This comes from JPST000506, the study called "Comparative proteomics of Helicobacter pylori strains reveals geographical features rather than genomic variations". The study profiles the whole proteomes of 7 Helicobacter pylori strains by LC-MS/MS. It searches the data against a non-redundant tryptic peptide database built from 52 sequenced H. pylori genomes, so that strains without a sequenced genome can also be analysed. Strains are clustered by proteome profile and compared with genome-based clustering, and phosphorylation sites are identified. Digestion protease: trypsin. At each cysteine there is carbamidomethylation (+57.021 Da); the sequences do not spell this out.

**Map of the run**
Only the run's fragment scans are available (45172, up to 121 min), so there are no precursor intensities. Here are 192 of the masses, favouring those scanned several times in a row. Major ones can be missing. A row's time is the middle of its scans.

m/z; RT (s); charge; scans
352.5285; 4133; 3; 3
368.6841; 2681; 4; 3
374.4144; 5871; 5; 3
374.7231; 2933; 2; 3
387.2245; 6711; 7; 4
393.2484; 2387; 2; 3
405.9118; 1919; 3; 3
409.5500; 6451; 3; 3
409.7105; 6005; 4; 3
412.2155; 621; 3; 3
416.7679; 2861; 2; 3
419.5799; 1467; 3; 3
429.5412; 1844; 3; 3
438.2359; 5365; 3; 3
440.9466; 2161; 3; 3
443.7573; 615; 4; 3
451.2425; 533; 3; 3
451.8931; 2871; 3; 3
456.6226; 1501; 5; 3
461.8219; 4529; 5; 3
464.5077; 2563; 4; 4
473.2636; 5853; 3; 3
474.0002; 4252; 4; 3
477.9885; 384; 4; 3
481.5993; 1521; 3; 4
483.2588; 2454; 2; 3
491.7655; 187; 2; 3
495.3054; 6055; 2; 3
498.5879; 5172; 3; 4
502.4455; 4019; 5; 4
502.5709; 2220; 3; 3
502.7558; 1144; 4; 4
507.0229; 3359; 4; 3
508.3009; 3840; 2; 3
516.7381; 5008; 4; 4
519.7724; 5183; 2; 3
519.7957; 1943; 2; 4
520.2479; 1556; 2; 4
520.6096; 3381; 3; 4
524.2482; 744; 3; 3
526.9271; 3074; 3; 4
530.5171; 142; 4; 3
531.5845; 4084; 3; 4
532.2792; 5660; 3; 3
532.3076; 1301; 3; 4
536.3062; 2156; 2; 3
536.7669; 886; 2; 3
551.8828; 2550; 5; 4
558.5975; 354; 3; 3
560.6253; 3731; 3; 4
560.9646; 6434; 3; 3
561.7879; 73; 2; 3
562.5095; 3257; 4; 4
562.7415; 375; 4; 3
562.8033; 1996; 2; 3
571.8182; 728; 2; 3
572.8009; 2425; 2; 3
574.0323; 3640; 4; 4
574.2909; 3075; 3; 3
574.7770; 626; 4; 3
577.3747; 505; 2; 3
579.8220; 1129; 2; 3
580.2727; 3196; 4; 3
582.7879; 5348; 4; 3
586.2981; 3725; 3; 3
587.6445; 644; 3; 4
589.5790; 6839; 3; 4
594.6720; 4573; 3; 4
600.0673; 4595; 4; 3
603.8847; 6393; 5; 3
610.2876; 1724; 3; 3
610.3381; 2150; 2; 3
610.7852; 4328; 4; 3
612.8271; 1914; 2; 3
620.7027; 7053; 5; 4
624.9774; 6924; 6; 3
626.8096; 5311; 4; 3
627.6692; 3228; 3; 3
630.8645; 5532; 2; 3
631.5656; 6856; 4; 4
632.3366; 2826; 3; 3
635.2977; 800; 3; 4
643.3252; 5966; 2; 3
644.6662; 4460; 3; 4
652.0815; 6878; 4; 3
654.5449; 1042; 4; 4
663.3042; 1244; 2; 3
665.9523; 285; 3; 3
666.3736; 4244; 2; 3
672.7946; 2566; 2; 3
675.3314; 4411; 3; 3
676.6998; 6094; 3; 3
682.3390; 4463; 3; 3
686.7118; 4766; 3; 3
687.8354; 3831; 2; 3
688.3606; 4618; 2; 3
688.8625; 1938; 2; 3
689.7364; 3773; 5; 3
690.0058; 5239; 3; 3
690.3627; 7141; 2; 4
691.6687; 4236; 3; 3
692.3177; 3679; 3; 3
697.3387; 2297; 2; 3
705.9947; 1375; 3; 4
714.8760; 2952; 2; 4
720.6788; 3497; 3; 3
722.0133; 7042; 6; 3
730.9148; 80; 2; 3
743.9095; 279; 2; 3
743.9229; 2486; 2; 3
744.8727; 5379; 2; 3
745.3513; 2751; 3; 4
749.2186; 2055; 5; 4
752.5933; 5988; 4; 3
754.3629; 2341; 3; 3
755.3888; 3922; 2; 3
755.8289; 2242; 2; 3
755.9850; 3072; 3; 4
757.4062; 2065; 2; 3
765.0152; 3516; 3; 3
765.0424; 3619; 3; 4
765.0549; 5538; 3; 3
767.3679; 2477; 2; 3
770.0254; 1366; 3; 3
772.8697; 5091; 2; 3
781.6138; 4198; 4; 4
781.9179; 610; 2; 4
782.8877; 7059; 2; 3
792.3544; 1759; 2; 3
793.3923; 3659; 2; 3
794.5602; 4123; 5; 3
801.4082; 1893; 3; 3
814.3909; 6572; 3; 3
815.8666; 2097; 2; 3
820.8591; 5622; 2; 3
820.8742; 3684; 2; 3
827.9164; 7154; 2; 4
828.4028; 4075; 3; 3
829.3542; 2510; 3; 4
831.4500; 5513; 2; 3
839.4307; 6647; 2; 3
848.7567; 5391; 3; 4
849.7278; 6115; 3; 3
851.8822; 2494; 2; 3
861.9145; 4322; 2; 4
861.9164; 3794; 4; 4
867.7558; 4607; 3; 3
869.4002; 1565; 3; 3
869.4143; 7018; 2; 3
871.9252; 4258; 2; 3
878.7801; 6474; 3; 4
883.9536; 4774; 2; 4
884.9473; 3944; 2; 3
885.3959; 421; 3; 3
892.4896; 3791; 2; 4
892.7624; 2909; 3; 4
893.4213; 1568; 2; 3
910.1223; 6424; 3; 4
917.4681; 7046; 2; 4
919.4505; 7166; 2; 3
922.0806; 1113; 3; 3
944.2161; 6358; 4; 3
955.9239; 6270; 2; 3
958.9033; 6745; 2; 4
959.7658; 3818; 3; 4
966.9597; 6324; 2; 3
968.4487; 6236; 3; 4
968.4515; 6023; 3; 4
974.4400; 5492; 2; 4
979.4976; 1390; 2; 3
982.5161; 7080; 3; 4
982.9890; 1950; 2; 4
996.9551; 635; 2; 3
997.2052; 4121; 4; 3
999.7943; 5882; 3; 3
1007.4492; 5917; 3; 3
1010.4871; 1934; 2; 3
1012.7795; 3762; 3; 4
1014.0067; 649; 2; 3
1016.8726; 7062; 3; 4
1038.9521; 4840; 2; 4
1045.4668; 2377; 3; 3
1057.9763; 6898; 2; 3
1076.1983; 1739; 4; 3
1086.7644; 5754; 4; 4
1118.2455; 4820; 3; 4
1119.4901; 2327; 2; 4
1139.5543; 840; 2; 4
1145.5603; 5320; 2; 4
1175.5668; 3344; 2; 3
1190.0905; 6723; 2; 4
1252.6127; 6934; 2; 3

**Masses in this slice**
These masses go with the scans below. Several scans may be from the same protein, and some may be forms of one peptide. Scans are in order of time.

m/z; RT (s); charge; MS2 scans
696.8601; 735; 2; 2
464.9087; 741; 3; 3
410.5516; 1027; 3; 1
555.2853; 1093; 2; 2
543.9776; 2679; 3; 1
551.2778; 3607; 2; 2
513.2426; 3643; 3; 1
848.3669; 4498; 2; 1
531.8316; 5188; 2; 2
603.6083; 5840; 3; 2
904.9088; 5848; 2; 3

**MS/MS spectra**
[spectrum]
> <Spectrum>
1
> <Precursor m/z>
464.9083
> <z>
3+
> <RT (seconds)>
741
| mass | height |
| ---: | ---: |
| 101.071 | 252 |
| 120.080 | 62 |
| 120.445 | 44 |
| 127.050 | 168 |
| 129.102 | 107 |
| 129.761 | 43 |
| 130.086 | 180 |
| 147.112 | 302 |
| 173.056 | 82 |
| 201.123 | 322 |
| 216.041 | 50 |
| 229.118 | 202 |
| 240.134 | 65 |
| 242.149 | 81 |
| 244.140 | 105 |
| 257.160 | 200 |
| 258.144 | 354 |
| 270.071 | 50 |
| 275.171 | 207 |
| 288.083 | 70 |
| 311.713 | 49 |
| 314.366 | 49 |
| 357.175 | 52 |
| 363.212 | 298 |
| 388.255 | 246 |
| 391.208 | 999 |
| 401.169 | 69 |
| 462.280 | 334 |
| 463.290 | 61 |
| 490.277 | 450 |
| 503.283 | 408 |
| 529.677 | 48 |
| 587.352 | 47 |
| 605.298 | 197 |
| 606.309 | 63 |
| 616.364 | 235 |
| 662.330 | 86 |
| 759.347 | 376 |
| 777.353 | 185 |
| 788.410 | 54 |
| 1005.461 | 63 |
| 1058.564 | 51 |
Suggested sequence: RSFVDGDLDIQK (99%)
Protein: Uncharacterized protein (BB451_03695, A0A0B2EXK0)
Peak annotations:
391.208,b3+
490.277,b4+
503.283,y4+
759.347,b7-H2O+
258.144,y2-NH3+
462.280,a4+
201.123,DL-CO internal
147.112,y1+
363.212,a3+
101.071,Q immonium
388.255,y3+
616.364,y5+
275.171,y2+
229.118,DL internal
257.160,y2-H2O+
605.298,b5+
777.353,b7+
130.086,y1-NH3+
129.102,y1-H2O+
244.140,b2+
662.330,b6+
173.056,DG internal
242.149,IQ internal
288.083,DGD internal
1005.461,b9+
120.080,F immonium
788.410,y7+
357.175,DIQ internal

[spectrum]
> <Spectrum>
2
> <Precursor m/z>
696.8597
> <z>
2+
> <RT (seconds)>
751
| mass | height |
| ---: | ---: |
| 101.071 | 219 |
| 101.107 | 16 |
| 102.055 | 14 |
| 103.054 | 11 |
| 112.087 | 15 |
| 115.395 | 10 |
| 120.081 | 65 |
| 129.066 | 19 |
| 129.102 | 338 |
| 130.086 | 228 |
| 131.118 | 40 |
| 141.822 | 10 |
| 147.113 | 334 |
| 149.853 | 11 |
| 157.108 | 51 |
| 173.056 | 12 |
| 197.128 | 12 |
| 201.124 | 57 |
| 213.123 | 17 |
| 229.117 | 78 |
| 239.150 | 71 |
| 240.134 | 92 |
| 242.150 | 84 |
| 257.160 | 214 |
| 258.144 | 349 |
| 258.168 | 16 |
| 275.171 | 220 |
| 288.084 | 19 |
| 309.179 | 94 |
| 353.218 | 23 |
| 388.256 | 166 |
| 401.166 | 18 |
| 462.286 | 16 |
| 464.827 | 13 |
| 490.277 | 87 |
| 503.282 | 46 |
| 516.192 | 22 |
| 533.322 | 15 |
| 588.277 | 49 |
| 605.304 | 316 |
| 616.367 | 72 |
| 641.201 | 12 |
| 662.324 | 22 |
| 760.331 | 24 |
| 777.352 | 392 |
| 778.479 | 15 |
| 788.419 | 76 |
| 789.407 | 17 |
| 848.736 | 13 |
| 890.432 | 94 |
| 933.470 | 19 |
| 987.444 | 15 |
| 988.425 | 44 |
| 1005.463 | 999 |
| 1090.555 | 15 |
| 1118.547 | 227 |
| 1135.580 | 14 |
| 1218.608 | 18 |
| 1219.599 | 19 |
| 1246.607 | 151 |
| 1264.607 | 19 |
Same neutral mass as scan 1, at another charge and at about the same time. Recurring here: scan 1's b7+, b9+, y1+, y2+, y3+, y4+, y5+ and y7+.
Suggested sequence: RSFVDGDLDIQK (99%)
Protein: Uncharacterized protein (BB451_03695, A0A0B2EXK0)
Peak annotations:
1005.463,b9+
777.352,b7+
258.144,y2-NH3+
129.102,y1-H2O+
147.113,y1+
605.304,b5+
130.086,y1-NH3+
1118.547,b10+
275.171,y2+
101.071,Q immonium
257.160,y2-H2O+
388.256,y3+
1246.607,b11+
890.432,b8+
490.277,b4+
242.150,IQ internal
229.117,DL internal
788.419,y7+
616.367,y5+
120.081,F immonium
201.124,DL-CO internal
588.277,b5-NH3+
503.282,y4+
760.331,b7-NH3+
662.324,b6+
288.084,DGD internal
401.166,DGDL internal
1218.608,y11-H2O+
101.107,K immonium
462.286,a4+
987.444,b9-H2O+
1090.555,a10+
112.087,R-NH3 immonium
173.056,DG internal

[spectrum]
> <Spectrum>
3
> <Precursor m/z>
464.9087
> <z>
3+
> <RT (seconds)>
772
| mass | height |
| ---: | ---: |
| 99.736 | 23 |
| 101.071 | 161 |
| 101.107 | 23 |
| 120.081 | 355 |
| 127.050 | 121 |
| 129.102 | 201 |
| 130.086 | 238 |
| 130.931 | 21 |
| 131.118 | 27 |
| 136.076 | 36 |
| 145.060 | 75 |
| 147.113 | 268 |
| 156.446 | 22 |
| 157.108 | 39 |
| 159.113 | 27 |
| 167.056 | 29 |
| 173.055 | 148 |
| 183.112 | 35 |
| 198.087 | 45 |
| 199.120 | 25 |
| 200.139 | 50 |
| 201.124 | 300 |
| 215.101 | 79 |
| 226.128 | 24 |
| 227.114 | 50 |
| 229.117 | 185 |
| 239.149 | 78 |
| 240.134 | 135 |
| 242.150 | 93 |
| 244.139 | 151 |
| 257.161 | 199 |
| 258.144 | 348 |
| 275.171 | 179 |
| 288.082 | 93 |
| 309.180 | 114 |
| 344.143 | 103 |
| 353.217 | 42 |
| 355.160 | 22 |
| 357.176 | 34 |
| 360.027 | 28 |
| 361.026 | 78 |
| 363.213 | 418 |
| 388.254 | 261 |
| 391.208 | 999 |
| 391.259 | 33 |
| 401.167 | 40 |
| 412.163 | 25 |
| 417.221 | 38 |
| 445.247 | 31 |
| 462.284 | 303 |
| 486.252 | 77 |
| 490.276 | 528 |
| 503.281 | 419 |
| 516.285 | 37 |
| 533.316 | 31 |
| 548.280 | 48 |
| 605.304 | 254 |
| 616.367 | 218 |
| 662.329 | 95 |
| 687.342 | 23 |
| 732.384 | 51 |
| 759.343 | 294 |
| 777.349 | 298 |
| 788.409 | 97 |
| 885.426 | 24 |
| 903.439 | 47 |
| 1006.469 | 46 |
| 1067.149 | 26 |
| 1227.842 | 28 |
Same neutral mass as scan 2, in a different charge state and at about the same time. Recurring here: that scan's b6+, b7+, y1+, y2+, y3+, y4+, y5+ and y7+.
Suggested sequence: RSFVDGDLDIQK (99%)
Protein: Uncharacterized protein (BB451_03695, A0A0B2EXK0)
Peak annotations:
391.208,b3+
490.276,b4+
503.281,y4+
363.213,a3+
120.081,F immonium
258.144,y2-NH3+
462.284,a4+
201.124,DL-CO internal
777.349,b7+
759.343,b7-H2O+
147.113,y1+
388.254,y3+
605.304,b5+
130.086,y1-NH3+
616.367,y5+
129.102,y1-H2O+
257.161,y2-H2O+
229.117,DL internal
275.171,y2+
101.071,Q immonium
244.139,b2+
173.055,DG internal
344.143,DLD internal
788.409,y7+
662.329,b6+
242.150,IQ internal
288.082,DGD internal
215.101,VD internal
486.252,y4-NH3+
145.060,DG-CO internal
227.114,b2-NH3+
903.439,y8+
401.167,DGDL internal
357.176,DIQ internal
226.128,b2-H2O+
885.426,y8-H2O+
101.107,K immonium

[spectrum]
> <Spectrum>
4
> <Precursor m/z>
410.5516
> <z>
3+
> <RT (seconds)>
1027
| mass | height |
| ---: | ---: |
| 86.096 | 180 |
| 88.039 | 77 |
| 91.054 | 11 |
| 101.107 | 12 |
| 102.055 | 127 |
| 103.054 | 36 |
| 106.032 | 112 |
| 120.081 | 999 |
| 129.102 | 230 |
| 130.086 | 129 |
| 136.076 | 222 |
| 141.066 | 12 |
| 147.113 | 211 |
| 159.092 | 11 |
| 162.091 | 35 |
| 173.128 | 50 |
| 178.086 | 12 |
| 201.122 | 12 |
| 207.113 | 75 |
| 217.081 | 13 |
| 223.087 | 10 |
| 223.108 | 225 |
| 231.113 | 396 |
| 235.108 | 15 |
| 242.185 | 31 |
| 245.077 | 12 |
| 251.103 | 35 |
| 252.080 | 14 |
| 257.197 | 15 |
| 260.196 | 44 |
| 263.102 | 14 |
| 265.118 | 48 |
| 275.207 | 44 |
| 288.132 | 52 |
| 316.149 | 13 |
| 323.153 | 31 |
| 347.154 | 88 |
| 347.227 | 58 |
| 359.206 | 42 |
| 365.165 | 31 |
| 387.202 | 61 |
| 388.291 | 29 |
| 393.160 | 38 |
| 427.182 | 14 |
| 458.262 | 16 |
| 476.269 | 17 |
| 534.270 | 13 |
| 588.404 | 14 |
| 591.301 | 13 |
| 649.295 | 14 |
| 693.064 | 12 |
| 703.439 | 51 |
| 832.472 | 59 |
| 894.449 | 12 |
Suggested sequence: FSYEDSLLKK (95%)
Protein: Uncharacterized protein (BB451_03695, A0A0B2EXK0)
Peak annotations:
120.081,F immonium
129.102,y1-H2O+
223.108,SY-CO internal
136.076,Y immonium
147.113,y1+
86.096,L/I immonium
130.086,y1-NH3+
102.055,E immonium
88.039,D immonium
207.113,a2+
832.472,y7+
703.439,y6+
173.128,SL-CO internal
275.207,y2+
251.103,SY internal
242.185,LK internal
388.291,y3+
257.197,y2-H2O+
235.108,b2+
588.404,y5+
316.149,DSL internal
217.081,ED-CO internal
245.077,ED internal
101.107,K immonium
201.122,SL internal

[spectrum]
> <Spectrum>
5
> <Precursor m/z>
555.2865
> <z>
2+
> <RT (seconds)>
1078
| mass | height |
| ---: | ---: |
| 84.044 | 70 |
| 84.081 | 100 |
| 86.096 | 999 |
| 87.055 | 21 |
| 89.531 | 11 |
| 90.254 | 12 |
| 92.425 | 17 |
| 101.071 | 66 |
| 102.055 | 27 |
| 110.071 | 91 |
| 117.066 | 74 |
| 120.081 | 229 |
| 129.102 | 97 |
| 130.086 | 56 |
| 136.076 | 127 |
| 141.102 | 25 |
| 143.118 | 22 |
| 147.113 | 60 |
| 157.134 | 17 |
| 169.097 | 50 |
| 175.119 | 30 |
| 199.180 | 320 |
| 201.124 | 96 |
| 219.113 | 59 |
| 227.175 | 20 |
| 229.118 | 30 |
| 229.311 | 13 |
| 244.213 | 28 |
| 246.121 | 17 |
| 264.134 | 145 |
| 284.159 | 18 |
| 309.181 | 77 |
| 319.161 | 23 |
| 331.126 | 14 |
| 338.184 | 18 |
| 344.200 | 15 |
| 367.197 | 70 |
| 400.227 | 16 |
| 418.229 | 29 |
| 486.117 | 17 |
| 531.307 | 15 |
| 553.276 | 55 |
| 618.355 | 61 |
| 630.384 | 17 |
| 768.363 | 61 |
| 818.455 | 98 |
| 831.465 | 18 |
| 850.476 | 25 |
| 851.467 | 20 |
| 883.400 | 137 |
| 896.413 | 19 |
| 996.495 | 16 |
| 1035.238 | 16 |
Suggested sequence: LIDSQWGYK (99%)
Protein: Dihydroorotate dehydrogenase (quinone) (pyrD_2, A0AAD1DCC8)
Peak annotations:
86.096,L/I immonium
199.180,a2+
883.400,y7+
136.076,Y immonium
84.081,K-NH3 immonium
129.102,y1-H2O+
201.124,ID-CO internal
367.197,y3+
84.044,Q-NH3 immonium
101.071,Q immonium
768.363,y6+
147.113,y1+
130.086,y1-NH3+
553.276,y4+
229.118,ID internal
227.175,b2+
331.126,DSQ internal

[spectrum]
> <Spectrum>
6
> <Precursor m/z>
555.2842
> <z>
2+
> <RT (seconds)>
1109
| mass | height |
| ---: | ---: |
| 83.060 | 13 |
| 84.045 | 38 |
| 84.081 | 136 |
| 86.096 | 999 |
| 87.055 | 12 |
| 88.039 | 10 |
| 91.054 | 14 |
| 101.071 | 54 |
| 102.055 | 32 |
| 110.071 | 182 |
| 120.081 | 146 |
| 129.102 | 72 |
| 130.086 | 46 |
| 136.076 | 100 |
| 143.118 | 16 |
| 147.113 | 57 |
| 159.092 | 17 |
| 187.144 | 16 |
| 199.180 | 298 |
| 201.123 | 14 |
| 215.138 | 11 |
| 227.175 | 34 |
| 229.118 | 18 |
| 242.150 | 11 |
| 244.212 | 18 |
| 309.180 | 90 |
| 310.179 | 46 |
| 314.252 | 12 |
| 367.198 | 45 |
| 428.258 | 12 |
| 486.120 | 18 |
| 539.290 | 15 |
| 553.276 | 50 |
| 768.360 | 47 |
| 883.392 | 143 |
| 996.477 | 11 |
The same precursor as scan 5. Recurring here: scan 5's b2+, y1+, y3+, y4+, y6+ and y7+.
Suggested sequence: LIDSQWGYK (99%)
Protein: Dihydroorotate dehydrogenase (quinone) (pyrD_2, A0AAD1DCC8)
Peak annotations:
86.096,L/I immonium
199.180,a2+
883.392,y7+
84.081,K-NH3 immonium
136.076,Y immonium
129.102,y1-H2O+
147.113,y1+
101.071,Q immonium
553.276,y4+
768.360,y6+
310.179,y2+
130.086,y1-NH3+
367.198,y3+
84.045,Q-NH3 immonium
227.175,b2+
229.118,ID internal
159.092,W immonium
201.123,ID-CO internal
996.477,y8+
88.039,D immonium

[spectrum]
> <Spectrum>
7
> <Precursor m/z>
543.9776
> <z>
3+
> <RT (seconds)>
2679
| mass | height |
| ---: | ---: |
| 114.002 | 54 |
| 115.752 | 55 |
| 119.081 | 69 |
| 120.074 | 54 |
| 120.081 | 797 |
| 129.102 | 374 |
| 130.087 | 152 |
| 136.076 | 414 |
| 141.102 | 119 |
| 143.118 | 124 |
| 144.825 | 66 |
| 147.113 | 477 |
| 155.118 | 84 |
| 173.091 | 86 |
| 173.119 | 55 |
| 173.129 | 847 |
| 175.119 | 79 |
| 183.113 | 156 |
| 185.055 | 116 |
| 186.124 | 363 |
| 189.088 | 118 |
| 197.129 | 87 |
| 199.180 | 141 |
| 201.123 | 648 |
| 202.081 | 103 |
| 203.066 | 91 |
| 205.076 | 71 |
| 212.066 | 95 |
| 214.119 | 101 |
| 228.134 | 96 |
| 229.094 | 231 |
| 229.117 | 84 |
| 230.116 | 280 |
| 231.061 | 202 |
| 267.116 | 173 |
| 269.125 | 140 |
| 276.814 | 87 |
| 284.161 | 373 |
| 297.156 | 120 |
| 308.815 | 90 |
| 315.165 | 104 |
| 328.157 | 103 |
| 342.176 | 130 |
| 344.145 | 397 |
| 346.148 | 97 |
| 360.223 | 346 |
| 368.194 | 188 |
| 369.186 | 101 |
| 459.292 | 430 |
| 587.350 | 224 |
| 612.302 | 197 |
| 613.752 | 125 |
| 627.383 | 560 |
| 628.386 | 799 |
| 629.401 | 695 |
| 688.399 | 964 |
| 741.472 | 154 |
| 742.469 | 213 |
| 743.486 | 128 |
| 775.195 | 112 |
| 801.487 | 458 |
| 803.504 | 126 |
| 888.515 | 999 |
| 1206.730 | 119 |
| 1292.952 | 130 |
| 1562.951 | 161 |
Suggested sequence: KSLNELGSITTPKNK (90%)
Protein: Site-specific integrase (B0X56_07525, A0ABD6QVD7)
Peak annotations:
888.515,y8+
688.399,y6+
147.113,y1+
801.487,y7+
129.102,y1-H2O+
587.350,y5+
130.087,y1-NH3+
297.156,SLN-H2O internal
315.165,SLN internal

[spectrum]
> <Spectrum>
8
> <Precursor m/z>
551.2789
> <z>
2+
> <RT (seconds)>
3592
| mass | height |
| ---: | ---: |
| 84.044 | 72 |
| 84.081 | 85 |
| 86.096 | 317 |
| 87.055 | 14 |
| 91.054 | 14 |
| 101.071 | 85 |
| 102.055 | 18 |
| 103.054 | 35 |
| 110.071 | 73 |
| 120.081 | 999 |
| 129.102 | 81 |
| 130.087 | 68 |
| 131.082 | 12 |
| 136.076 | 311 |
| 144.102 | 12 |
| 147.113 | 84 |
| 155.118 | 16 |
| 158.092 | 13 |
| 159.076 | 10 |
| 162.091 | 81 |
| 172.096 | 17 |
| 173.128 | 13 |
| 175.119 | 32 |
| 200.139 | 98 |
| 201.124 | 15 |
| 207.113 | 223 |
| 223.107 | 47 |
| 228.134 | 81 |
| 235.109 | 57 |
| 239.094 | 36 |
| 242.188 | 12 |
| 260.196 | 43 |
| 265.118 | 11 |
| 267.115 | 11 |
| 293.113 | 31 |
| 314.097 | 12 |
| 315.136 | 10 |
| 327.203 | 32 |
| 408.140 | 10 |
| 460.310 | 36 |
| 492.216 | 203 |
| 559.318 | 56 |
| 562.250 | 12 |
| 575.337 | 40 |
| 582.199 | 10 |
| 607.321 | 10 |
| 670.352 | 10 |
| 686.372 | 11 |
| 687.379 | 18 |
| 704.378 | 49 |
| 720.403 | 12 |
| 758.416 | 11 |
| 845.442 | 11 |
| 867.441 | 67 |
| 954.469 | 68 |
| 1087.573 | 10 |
Against scan 4, the neutral mass is about 128.09 Da lighter. The peaks in common include that scan's b2+ and y1+. Moved by the same mass: that scan's y3+ to 260.196 (y2+ here), y5+ to 460.310 (y4+ here), y6+ to 575.337 (y5+ here), y7+ to 704.378 (y6+ here).
Suggested sequence: FSYEDSLLK (99%)
Protein: Uncharacterized protein (BB451_03695, A0A0B2EXK0)
Peak annotations:
120.081,F immonium
86.096,L/I immonium
136.076,Y immonium
207.113,a2+
84.081,K-NH3 immonium
147.113,y1+
129.102,y1-H2O+
84.044,E-H2O immonium
954.469,y8+
130.087,y1-NH3+
867.441,y7+
235.109,b2+
704.378,y6+
260.196,y2+
575.337,y5+
460.310,y4+
293.113,YE internal
102.055,E immonium
201.124,SL internal
173.128,SL-CO internal
686.372,y6-H2O+
265.118,YE-CO internal
408.140,YED internal

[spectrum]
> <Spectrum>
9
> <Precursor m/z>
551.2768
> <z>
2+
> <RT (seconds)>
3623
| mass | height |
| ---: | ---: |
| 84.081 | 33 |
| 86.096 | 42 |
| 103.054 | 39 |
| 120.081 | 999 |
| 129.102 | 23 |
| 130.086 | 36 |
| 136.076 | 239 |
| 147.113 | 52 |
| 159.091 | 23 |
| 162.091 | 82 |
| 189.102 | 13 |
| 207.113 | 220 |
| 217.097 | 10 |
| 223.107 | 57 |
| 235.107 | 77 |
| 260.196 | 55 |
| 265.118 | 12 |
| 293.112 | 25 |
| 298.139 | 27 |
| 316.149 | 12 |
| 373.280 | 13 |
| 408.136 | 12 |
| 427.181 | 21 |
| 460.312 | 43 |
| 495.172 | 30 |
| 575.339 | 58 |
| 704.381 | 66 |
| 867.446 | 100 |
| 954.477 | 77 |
Same precursor as scan 8. Shared peaks include that scan's b2+, y1+, y2+, y4+, y5+, y6+, y7+ and y8+.
Suggested sequence: FSYEDSLLK (99%)
Protein: Uncharacterized protein (BB451_03695, A0A0B2EXK0)
Peak annotations:
120.081,F immonium
136.076,Y immonium
207.113,a2+
867.446,y7+
235.107,b2+
954.477,y8+
704.381,y6+
575.339,y5+
260.196,y2+
147.113,y1+
460.312,y4+
86.096,L/I immonium
130.086,y1-NH3+
84.081,K-NH3 immonium
495.172,SYED internal
298.139,DSL-H2O internal
293.112,YE internal
129.102,y1-H2O+
373.280,y3+
316.149,DSL internal
265.118,YE-CO internal
217.097,b2-H2O+

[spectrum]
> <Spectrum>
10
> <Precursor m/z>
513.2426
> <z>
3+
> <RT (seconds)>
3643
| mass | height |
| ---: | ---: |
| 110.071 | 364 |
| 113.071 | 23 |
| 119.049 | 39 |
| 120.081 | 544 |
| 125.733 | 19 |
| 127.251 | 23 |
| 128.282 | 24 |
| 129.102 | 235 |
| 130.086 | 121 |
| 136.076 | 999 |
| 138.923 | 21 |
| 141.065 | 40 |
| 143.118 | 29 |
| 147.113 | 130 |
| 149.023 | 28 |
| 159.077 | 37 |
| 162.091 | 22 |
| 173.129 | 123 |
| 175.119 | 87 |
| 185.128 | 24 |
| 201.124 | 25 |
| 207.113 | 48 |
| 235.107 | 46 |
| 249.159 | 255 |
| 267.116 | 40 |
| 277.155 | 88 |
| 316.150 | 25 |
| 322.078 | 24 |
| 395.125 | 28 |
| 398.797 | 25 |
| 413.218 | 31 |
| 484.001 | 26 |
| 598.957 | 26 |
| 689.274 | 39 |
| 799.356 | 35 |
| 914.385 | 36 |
Suggested sequence: YLFSLDAEDAHEK (60%); else YLFSIDAEDAHEK (25%)
Protein: Dihydroorotate dehydrogenase (quinone) (pyrD_2, A0AAD1DCC8)
Peak annotations (top candidate):
136.076,Y immonium
120.081,F immonium
110.071,H immonium
249.159,a2+
129.102,y1-H2O+
147.113,y1+
173.129,SL-CO internal
130.086,y1-NH3+
277.155,b2+
207.113,y3++
235.107,FS internal
914.385,y8+
799.356,y7+
413.218,y3+
316.150,SLD internal
201.124,SL internal

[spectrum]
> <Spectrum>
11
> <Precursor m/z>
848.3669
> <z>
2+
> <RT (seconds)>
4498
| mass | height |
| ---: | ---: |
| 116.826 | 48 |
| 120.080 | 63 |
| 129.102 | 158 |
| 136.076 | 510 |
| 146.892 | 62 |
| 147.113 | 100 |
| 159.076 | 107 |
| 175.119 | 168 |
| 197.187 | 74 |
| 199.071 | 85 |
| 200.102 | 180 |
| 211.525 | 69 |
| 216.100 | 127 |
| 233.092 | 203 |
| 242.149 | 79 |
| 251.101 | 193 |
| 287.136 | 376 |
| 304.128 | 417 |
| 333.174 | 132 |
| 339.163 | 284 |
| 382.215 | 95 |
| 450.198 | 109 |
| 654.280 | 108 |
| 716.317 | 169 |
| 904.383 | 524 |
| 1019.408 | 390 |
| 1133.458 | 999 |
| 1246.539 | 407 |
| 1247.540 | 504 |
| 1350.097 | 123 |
Suggested sequence: YSAQINDGMCYAFR (99%)
Protein: Uncharacterized protein (BB451_03695, A0A0B2EXK0)
Peak annotations:
1133.458,y9+
904.383,y7+
136.076,Y immonium
1247.540,y10+ 13C
304.128,b3-H2O+
1246.539,y10+
1019.408,y8+
287.136,SAQ internal
233.092,b2-H2O+
251.101,b2+
200.102,AQ internal
716.317,y5+
175.119,y1+
450.198,b4+
159.076,SA internal
242.149,QI internal
120.080,F immonium

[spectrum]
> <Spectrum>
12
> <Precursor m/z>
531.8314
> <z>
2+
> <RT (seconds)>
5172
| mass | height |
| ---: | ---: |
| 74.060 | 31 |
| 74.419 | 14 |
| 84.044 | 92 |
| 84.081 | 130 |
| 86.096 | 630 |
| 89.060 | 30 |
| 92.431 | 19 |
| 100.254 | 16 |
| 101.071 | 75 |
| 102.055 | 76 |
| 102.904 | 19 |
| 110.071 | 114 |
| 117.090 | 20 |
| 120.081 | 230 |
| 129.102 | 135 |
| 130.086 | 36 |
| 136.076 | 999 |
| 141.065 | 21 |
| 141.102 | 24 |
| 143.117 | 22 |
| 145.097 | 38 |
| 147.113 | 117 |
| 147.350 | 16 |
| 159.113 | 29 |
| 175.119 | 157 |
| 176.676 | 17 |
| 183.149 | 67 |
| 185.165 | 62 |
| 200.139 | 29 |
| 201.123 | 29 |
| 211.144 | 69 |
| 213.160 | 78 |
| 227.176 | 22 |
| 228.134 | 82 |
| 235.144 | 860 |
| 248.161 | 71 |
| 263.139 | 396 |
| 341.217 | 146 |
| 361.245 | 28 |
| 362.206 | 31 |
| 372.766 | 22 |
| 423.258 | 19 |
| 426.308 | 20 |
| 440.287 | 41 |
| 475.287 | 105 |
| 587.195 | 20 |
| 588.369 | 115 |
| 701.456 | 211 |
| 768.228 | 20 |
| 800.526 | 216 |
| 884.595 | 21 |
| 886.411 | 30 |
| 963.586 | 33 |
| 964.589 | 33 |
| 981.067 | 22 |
Suggested sequence: VYVLLNITK (99%)
Protein: Uncharacterized protein (F7218_03180, A0A7K1NZN5)
Peak annotations:
136.076,Y immonium
235.144,a2+
86.096,L/I immonium
263.139,b2+
800.526,y7+
701.456,y6+
341.217,LLN internal
129.102,y1-H2O+
84.081,K-NH3 immonium
147.113,y1+
588.369,b5+
475.287,b4+
228.134,LN internal
213.160,VL internal
248.161,y2+
185.165,VL-CO internal
440.287,VLLN internal
130.086,y1-NH3+
964.589,y8+ 13C
963.586,y8+
74.060,T immonium
362.206,b3+
200.139,LN-CO internal
361.245,y3+
227.176,LL internal

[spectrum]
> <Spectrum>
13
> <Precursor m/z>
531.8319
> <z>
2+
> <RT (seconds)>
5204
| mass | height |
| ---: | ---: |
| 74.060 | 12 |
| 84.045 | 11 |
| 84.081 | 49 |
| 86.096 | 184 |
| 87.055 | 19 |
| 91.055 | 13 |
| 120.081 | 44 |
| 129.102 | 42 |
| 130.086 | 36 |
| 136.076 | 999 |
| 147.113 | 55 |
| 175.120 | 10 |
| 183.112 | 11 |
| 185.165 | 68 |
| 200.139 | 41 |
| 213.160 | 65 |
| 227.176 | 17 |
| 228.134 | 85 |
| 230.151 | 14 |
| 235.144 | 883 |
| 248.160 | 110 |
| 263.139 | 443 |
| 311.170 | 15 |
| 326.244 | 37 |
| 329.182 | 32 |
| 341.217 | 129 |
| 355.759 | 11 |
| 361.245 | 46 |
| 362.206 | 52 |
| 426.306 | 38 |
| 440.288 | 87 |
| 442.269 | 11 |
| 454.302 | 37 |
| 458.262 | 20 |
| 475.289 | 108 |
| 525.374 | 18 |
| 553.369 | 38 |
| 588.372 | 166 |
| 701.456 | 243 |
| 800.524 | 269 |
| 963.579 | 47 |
Same precursor as scan 12. The peaks in common include scan 12's b4+, b5+, y1+, y2+, y3+, y6+, y7+ and y8+.
Suggested sequence: VYVLLNITK (99%)
Protein: Uncharacterized protein (F7218_03180, A0A7K1NZN5)
Peak annotations:
136.076,Y immonium
235.144,a2+
263.139,b2+
800.524,y7+
701.456,y6+
86.096,L/I immonium
588.372,b5+
341.217,LLN internal
248.160,y2+
475.289,b4+
440.288,VLLN internal
228.134,LN internal
185.165,VL-CO internal
213.160,VL internal
147.113,y1+
362.206,b3+
84.081,K-NH3 immonium
963.579,y8+
361.245,y3+
129.102,y1-H2O+
200.139,LN-CO internal
454.302,LLNI internal
326.244,VLL internal
130.086,y1-NH3+
329.182,NIT internal
458.262,y4-NH3+
87.055,N immonium
227.176,LL internal
311.170,NIT-H2O internal
230.151,y2-H2O+
74.060,T immonium

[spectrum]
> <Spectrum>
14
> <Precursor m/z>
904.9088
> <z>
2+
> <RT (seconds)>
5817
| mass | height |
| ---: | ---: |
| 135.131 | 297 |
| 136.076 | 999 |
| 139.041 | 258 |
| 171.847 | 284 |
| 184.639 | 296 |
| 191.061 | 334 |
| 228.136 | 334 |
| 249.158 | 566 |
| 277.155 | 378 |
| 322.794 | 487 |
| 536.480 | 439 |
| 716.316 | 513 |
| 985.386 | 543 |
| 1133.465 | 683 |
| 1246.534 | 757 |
Compared with scan 11, this peptide measures about 113.08 Da heavier. The peaks in common include scan 11's y5+, y9+ and y10+.
Suggested sequence: IYSAQINDGMCYAFR (90%)
Protein: Uncharacterized protein (BB451_03695, A0A0B2EXK0)
Peak annotations:
136.076,Y immonium
1246.534,y10+
1133.465,y9+
249.158,a2+
716.316,y5+
277.155,b2+
228.136,IN internal

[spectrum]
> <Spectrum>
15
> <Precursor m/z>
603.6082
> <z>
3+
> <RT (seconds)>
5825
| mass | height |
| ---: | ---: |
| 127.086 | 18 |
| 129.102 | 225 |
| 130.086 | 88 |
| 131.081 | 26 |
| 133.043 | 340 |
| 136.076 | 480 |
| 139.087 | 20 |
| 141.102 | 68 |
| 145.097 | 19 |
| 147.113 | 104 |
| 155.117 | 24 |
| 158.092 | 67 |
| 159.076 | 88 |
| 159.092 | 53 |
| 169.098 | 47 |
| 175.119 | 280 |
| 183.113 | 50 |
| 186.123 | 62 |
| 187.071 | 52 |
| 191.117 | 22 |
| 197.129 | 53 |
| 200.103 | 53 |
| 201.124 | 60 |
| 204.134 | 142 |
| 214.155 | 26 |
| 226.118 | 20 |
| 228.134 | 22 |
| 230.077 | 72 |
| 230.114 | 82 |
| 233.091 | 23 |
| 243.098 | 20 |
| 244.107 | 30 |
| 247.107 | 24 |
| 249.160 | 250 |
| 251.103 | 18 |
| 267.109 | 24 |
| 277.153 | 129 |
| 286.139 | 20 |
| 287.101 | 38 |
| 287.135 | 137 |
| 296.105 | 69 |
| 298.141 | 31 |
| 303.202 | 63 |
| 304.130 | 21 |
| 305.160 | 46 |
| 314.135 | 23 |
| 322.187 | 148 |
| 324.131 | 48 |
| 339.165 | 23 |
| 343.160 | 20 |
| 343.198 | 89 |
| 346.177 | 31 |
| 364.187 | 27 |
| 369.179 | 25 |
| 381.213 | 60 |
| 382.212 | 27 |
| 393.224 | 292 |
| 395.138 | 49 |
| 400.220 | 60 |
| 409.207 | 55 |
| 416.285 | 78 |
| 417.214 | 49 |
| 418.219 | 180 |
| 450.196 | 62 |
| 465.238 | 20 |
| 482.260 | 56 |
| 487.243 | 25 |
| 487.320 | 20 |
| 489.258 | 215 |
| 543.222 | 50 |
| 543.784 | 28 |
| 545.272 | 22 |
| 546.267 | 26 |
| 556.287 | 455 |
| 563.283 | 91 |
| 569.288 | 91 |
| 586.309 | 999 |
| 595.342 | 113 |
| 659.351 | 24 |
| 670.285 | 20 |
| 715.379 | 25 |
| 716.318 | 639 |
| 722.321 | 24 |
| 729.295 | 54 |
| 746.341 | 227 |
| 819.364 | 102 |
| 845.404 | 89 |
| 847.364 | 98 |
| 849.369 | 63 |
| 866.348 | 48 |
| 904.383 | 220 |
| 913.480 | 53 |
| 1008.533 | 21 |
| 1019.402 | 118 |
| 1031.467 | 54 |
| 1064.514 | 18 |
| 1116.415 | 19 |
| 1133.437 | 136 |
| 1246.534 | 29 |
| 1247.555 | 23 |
Same neutral mass as scan 14, in a different charge state and at about the same time. Shared peaks include that scan's b2+, y5+ and y10+.
Suggested sequence: IYSAQINDGMCYAFR (99%)
Protein: Uncharacterized protein (BB451_03695, A0A0B2EXK0)
Peak annotations:
716.318,y5+
136.076,Y immonium
556.287,y4+
133.043,C(cam) immonium
393.224,y3+
175.119,y1+
249.160,a2+
904.383,y7+
322.187,y2+
287.135,SAQ internal
277.153,b2+
1019.402,y8+
847.364,y6+
563.283,b5+
158.092,y1-NH3+
450.196,YSAQ internal
400.220,SAQI internal
395.138,CYA internal
417.214,b4-H2O+
305.160,y2-NH3+
287.101,NDG internal
346.177,b3-H2O+
1246.534,y10+
364.187,b3+
545.272,b5-H2O+
343.160,IND internal
1116.415,y9-NH3+

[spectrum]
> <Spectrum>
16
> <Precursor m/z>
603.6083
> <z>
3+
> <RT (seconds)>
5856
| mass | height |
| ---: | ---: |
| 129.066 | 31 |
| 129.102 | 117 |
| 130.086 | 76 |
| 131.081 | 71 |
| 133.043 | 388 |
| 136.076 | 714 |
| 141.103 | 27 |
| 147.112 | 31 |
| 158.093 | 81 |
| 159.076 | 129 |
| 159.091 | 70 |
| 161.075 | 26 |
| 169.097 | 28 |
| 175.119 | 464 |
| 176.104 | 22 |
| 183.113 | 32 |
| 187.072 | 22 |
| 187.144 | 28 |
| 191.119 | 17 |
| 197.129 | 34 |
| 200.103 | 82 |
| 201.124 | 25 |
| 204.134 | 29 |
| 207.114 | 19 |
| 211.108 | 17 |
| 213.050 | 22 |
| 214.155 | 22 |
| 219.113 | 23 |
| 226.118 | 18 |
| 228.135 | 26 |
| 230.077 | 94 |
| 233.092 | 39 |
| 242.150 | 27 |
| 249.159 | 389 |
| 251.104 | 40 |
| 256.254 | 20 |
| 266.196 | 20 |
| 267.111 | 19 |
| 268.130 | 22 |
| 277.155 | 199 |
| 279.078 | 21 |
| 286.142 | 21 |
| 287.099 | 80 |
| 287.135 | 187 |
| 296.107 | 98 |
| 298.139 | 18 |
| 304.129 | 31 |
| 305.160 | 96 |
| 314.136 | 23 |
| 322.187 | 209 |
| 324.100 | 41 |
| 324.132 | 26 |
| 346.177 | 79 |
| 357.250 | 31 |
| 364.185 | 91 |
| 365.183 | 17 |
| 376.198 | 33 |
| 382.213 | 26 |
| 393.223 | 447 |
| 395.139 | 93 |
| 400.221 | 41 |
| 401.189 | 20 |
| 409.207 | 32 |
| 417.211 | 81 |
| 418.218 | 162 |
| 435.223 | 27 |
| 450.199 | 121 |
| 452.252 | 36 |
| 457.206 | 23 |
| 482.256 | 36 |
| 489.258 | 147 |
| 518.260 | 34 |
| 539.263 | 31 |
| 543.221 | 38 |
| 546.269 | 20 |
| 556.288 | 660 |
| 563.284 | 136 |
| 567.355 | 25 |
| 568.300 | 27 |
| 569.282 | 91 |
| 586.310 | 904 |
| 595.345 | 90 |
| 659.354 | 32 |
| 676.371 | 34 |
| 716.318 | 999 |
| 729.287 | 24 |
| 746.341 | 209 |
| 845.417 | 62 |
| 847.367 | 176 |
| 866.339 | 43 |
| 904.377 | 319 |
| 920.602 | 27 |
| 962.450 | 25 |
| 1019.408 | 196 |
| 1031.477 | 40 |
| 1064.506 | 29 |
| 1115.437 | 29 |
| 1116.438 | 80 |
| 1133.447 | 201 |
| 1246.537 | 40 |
Same neutral mass as scan 14, in a different charge state. Shared peaks include that scan's b2+, y5+, y9+ and y10+.
Suggested sequence: IYSAQINDGMCYAFR (99%)
Protein: Uncharacterized protein (BB451_03695, A0A0B2EXK0)
Peak annotations:
716.318,y5+
136.076,Y immonium
556.288,y4+
175.119,y1+
393.223,y3+
249.159,a2+
133.043,C(cam) immonium
904.377,y7+
322.187,y2+
1133.447,y9+
277.155,b2+
1019.408,y8+
287.135,SAQ internal
847.367,y6+
563.284,b5+
159.076,SA internal
450.199,YSAQ internal
296.107,CY-CO internal
305.160,y2-NH3+
230.077,ND internal
395.139,CYA internal
364.185,b3+
200.103,AQ internal
158.093,y1-NH3+
417.211,b4-H2O+
1116.438,y9-NH3+
287.099,NDG internal
346.177,b3-H2O+
131.081,SA-CO internal
324.100,CY internal
400.221,SAQI internal
251.104,YS internal
1246.537,y10+
233.092,YS-H2O internal
676.371,b6+
376.198,y3-NH3+
539.263,y4-NH3+
1115.437,y9-H2O+
242.150,QI internal
435.223,b4+
228.135,IN internal
962.450,b9+
219.113,AF internal
214.155,QI-CO internal
191.119,AF-CO internal

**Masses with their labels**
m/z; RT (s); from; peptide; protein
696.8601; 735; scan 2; RSFVDGDLDIQK; Uncharacterized protein (A0A0B2EXK0)
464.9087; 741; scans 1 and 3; RSFVDGDLDIQK; Uncharacterized protein (A0A0B2EXK0)
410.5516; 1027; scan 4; FSYEDSLLKK; Uncharacterized protein (A0A0B2EXK0)
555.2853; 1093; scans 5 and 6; LIDSQWGYK; Dihydroorotate dehydrogenase (quinone) (A0AAD1DCC8)
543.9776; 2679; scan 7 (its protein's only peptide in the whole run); KSLNELGSITTPKNK; Site-specific integrase (A0ABD6QVD7) (rests on one peptide)
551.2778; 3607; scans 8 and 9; FSYEDSLLK; Uncharacterized protein (A0A0B2EXK0)
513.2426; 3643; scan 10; YLFSLDAEDAHEK (I or L uncertain); Dihydroorotate dehydrogenase (quinone) (A0AAD1DCC8)
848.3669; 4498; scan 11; YSAQINDGMCYAFR; Uncharacterized protein (A0A0B2EXK0)
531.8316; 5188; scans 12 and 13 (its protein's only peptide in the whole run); VYVLLNITK; Uncharacterized protein (A0A7K1NZN5) (rests on one peptide)
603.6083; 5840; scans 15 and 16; IYSAQINDGMCYAFR; Uncharacterized protein (A0A0B2EXK0)
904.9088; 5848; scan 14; IYSAQINDGMCYAFR; Uncharacterized protein (A0A0B2EXK0)

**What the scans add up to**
- Scans 1, 2, 3, 4, 8, 9, 11, 14, 15 and 16: 5 peptides of Uncharacterized protein (BB451_03695, A0A0B2EXK0). These scans cover residues 27-48 and 92-106 of its 183 residues.
- Scans 5, 6 and 10: 2 peptides of Dihydroorotate dehydrogenase (quinone) (pyrD_2, A0AAD1DCC8). These scans cover residues 9-21 and 38-46 of its 351 residues.